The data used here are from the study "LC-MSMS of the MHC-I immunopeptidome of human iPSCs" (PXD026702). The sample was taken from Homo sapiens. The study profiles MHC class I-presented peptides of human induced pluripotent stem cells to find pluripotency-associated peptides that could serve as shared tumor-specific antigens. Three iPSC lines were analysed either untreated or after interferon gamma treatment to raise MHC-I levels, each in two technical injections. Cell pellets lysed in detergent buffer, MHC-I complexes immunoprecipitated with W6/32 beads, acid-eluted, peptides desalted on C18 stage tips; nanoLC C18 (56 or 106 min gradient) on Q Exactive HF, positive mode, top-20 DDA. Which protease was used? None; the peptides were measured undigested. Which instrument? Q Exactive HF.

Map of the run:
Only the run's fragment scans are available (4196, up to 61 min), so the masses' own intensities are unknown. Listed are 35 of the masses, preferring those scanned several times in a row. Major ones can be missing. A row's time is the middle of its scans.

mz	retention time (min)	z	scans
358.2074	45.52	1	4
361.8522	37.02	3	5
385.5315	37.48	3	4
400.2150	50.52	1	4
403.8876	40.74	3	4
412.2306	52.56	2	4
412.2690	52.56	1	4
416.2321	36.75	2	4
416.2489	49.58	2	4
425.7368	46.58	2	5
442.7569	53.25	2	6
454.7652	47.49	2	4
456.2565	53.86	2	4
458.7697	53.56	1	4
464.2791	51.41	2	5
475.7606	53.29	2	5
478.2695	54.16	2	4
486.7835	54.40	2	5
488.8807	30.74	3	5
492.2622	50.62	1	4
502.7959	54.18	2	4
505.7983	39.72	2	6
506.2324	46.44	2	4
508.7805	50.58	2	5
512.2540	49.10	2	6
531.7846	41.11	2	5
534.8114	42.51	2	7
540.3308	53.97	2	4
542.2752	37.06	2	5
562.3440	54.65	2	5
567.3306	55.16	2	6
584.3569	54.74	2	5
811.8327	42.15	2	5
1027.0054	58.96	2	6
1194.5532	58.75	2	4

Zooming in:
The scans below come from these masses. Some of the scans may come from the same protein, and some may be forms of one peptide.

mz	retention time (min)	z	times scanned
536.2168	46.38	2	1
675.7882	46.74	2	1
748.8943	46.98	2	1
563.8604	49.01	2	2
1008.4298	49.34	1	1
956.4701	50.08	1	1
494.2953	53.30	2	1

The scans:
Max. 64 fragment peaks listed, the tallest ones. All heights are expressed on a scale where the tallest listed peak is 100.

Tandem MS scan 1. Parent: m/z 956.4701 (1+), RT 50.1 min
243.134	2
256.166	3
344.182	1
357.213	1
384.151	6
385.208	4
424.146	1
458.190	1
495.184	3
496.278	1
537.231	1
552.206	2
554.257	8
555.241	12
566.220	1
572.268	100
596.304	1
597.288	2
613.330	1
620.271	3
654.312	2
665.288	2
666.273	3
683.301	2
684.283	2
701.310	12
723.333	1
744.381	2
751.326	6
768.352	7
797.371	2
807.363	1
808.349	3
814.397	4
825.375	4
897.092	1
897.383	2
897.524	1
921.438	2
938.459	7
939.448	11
Peaks accounted for: 572.268: y6 | 701.310: y7 | 555.241: y6-17 | 939.448: prec-17 | 554.257: y6-18 | 938.459: prec-18 | 768.352: b8 | 751.326: b8-17 | 384.151: PDGN internal | 385.208: b4 | 825.375: b9 | 814.397: y8 | 808.349: b9-17 | 256.166: b3 | 683.301: y7-18 | 654.312: b7 | 597.288: b6 | 243.134: IE internal | 797.371: y8-17 | 684.283: y7-17 | 807.363: b9-18 | 458.190: y5-17 | 357.213: a4
Proposed peptide: AAIEPDGNGL
Match probability: 0.99
From: NudC domain-containing protein 1 (NUDCD1, Q96RS6)

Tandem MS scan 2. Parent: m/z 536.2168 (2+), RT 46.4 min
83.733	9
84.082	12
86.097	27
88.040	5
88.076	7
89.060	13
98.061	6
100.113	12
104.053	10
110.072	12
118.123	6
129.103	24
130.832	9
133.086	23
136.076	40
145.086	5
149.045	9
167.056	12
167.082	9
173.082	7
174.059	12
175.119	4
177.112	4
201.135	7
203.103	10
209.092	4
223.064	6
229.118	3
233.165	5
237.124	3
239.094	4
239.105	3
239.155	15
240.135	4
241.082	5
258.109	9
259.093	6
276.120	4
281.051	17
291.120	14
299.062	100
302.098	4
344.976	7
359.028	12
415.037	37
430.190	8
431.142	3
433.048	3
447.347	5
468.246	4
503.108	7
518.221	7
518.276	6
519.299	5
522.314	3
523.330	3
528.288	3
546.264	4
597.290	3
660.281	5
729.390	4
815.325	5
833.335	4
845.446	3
Peaks accounted for: 136.076: immonium Y | 84.082: immonium K-17 | 174.059: b1 | 104.053: immonium M | 88.040: immonium D | 815.325: b7-18 | 468.246: y4 | 833.335: b7 | 597.290: y5 | 239.105: y2
Proposed peptide: [+42.0106]-MDGEEKTYG
Match probability: 0.90
From: Elongin-C (ELOC, Q15369)

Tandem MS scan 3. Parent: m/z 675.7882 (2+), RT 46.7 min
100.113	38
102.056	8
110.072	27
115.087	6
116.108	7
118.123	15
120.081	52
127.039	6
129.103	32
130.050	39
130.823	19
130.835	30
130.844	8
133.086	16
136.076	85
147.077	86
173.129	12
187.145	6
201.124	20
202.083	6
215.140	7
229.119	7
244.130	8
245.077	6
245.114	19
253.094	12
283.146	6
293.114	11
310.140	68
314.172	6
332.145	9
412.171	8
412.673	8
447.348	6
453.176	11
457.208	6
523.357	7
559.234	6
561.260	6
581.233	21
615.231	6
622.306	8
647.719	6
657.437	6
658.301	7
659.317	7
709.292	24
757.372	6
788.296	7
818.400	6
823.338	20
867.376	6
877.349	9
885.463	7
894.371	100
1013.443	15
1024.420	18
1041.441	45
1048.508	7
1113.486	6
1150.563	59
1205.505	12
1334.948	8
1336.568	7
Peaks accounted for: 894.371: b8 | 147.077: y1 | 136.076: immonium Y | 310.140: y2 | 120.081: immonium F | 1041.441: b9 | 130.050: y1-17 | 110.072: immonium H | 709.292: b6 | 581.233: b5 | 823.338: b7 | 1024.420: b9-17 | 1013.443: a9 | 253.094: b2 | 293.114: y2-17 | 453.176: b4 | 877.349: b8-17 | 102.056: immonium E | 412.673: b7^2+i | 412.171: b7^2 | 245.077: DE internal | 457.208: y3
Proposed peptide: HDEAQQNAFYQ
Match probability: 0.99
From: Immunoglobulin G-binding protein A (spa, P38507, Staphylococcus aureus), a common contaminant

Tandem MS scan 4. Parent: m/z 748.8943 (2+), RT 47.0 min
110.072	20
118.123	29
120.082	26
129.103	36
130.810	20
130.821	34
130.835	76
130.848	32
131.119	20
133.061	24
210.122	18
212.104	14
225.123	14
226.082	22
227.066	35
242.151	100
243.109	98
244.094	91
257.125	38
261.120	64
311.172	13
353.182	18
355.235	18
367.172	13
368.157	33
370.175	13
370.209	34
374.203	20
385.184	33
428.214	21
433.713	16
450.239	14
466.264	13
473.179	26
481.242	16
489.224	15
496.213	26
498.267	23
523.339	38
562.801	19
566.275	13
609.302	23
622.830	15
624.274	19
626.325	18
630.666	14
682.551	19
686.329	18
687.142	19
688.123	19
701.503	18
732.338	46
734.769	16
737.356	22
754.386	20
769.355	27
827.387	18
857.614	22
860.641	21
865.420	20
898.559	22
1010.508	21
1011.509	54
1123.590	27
Peaks accounted for: 242.151: b2 | 243.109: y2-18 | 244.094: y2-17 | 261.120: y2 | 370.209: b3 | 385.184: QQQ internal | 1123.590: b9 | 133.061: y1 | 609.302: b5-17 | 498.267: b4 | 737.356: b6-17 | 1010.508: b8 | 374.203: y3 | 754.386: b6 | 865.420: b7-17 | 626.325: b5 | 355.235: QLL internal | 353.182: b3-17 | 481.242: b4-17 | 225.123: b2-17
Proposed peptide: LQQQQQQQLLQN
Match probability: 0.99
From: Trinucleotide repeat-containing gene 6B protein (TNRC6B, Q9UPQ9)

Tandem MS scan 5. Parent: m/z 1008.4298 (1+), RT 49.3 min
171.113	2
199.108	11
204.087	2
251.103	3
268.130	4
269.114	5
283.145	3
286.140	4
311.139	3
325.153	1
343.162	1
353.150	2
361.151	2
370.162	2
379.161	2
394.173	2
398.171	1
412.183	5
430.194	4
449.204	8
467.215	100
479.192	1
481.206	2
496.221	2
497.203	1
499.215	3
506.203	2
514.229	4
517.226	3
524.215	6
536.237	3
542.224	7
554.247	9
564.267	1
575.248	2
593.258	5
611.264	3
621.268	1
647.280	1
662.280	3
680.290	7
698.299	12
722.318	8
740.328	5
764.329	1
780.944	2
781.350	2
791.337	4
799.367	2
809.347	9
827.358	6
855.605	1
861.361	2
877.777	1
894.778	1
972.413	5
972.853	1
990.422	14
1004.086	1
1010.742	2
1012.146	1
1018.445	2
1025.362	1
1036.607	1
Peaks accounted for: 467.215: y4 | 990.422: prec-18 | 698.299: y7 | 199.108: PT internal | 809.347: b8-18 | 554.247: y5 | 449.204: y4-18 | 722.318: b7-18 | 542.224: b5 | 680.290: y7-18 | 827.358: b8 | 524.215: b5-18 | 269.114: y2 | 740.328: b7 | 593.258: y6-18 | 268.130: SPT-18 internal | 286.140: SPT internal | 514.229: a5 | 251.103: y2-18 | 536.237: y5-18 | 311.139: b2 | 283.145: a2 | 611.264: y6 | 370.162: y3 | 861.361: y8 | 171.113: PT-28 internal | 799.367: a8 | 398.171: b3 | 343.162: GSPT internal | 621.268: b6-18
Proposed peptide: FYSGSPTSY
Match probability: 0.99
From: Ribonucleoprotein PTB-binding 1 (RAVER1, Q8IY67)

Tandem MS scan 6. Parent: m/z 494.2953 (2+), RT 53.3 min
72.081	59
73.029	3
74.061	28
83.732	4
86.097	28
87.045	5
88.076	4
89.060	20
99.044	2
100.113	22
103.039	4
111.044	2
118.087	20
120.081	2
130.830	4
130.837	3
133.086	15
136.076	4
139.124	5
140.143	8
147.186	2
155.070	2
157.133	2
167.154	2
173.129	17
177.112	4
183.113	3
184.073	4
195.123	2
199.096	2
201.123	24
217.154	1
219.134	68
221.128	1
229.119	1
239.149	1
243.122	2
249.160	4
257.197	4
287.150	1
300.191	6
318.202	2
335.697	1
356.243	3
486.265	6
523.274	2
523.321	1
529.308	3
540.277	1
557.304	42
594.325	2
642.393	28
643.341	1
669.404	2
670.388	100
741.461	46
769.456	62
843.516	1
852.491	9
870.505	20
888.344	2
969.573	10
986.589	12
Peaks accounted for: 670.388: b6 | 219.134: y2 | 769.456: b7 | 72.081: immonium V | 741.461: a7 | 557.304: b5 | 642.393: a6 | 74.061: immonium T | 86.097: immonium L/I | 201.123: y2-18 | 870.505: b8 | 118.087: y1 | 852.491: b8-18 | 300.191: y3-18 | 486.265: b4 | 529.308: a5 | 318.202: y3 | 335.697: b6^2 | 540.277: b5-17
Proposed peptide: RLSEAIVTV
Match probability: 0.99
From: Transmembrane protein 69 (TMEM69, Q5SWH9)

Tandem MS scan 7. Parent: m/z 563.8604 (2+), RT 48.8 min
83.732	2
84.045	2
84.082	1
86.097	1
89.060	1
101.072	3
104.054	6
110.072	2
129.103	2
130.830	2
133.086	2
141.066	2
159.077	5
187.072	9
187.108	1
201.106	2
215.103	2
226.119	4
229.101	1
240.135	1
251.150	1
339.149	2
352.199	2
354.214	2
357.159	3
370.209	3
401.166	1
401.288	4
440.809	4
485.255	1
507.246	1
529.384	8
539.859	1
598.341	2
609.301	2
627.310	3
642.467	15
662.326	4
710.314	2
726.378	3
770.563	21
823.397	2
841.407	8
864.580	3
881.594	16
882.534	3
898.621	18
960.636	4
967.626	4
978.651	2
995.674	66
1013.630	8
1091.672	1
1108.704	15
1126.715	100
Peaks accounted for: 1126.715: prec | 770.563: y6 | 642.467: y5 | 529.384: y4 | 357.159: b3 | 882.534: b7 | 598.341: b5 | 339.149: b3-18 | 485.255: b4 | 86.097: immonium L/I | 84.082: immonium K-17
Proposed peptide: PVC[+57.0215]KLRKLI
Match probability: 0.85
Not ruled out: none of these 0.15
From: NACHT, LRR and PYD domains-containing protein 9 (NLRP9, Q7RTR0)

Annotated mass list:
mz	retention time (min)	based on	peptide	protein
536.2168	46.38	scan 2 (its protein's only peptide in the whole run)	[+42.0106]-MDGEEKTYG	ELOC (rests on one peptide)
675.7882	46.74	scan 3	HDEAQQNAFYQ	spa of Staphylococcus aureus, a contaminant
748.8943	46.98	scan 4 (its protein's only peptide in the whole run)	LQQQQQQQLLQN	TNRC6B (rests on one peptide)
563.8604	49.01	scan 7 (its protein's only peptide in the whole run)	PVC[+57.0215]KLRKLI	NLRP9 (rests on one peptide)
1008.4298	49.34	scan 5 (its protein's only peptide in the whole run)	FYSGSPTSY	RAVER1 (rests on one peptide)
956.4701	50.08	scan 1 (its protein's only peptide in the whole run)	AAIEPDGNGL	NUDCD1 (rests on one peptide)
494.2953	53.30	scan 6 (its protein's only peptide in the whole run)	RLSEAIVTV	TMEM69 (rests on one peptide)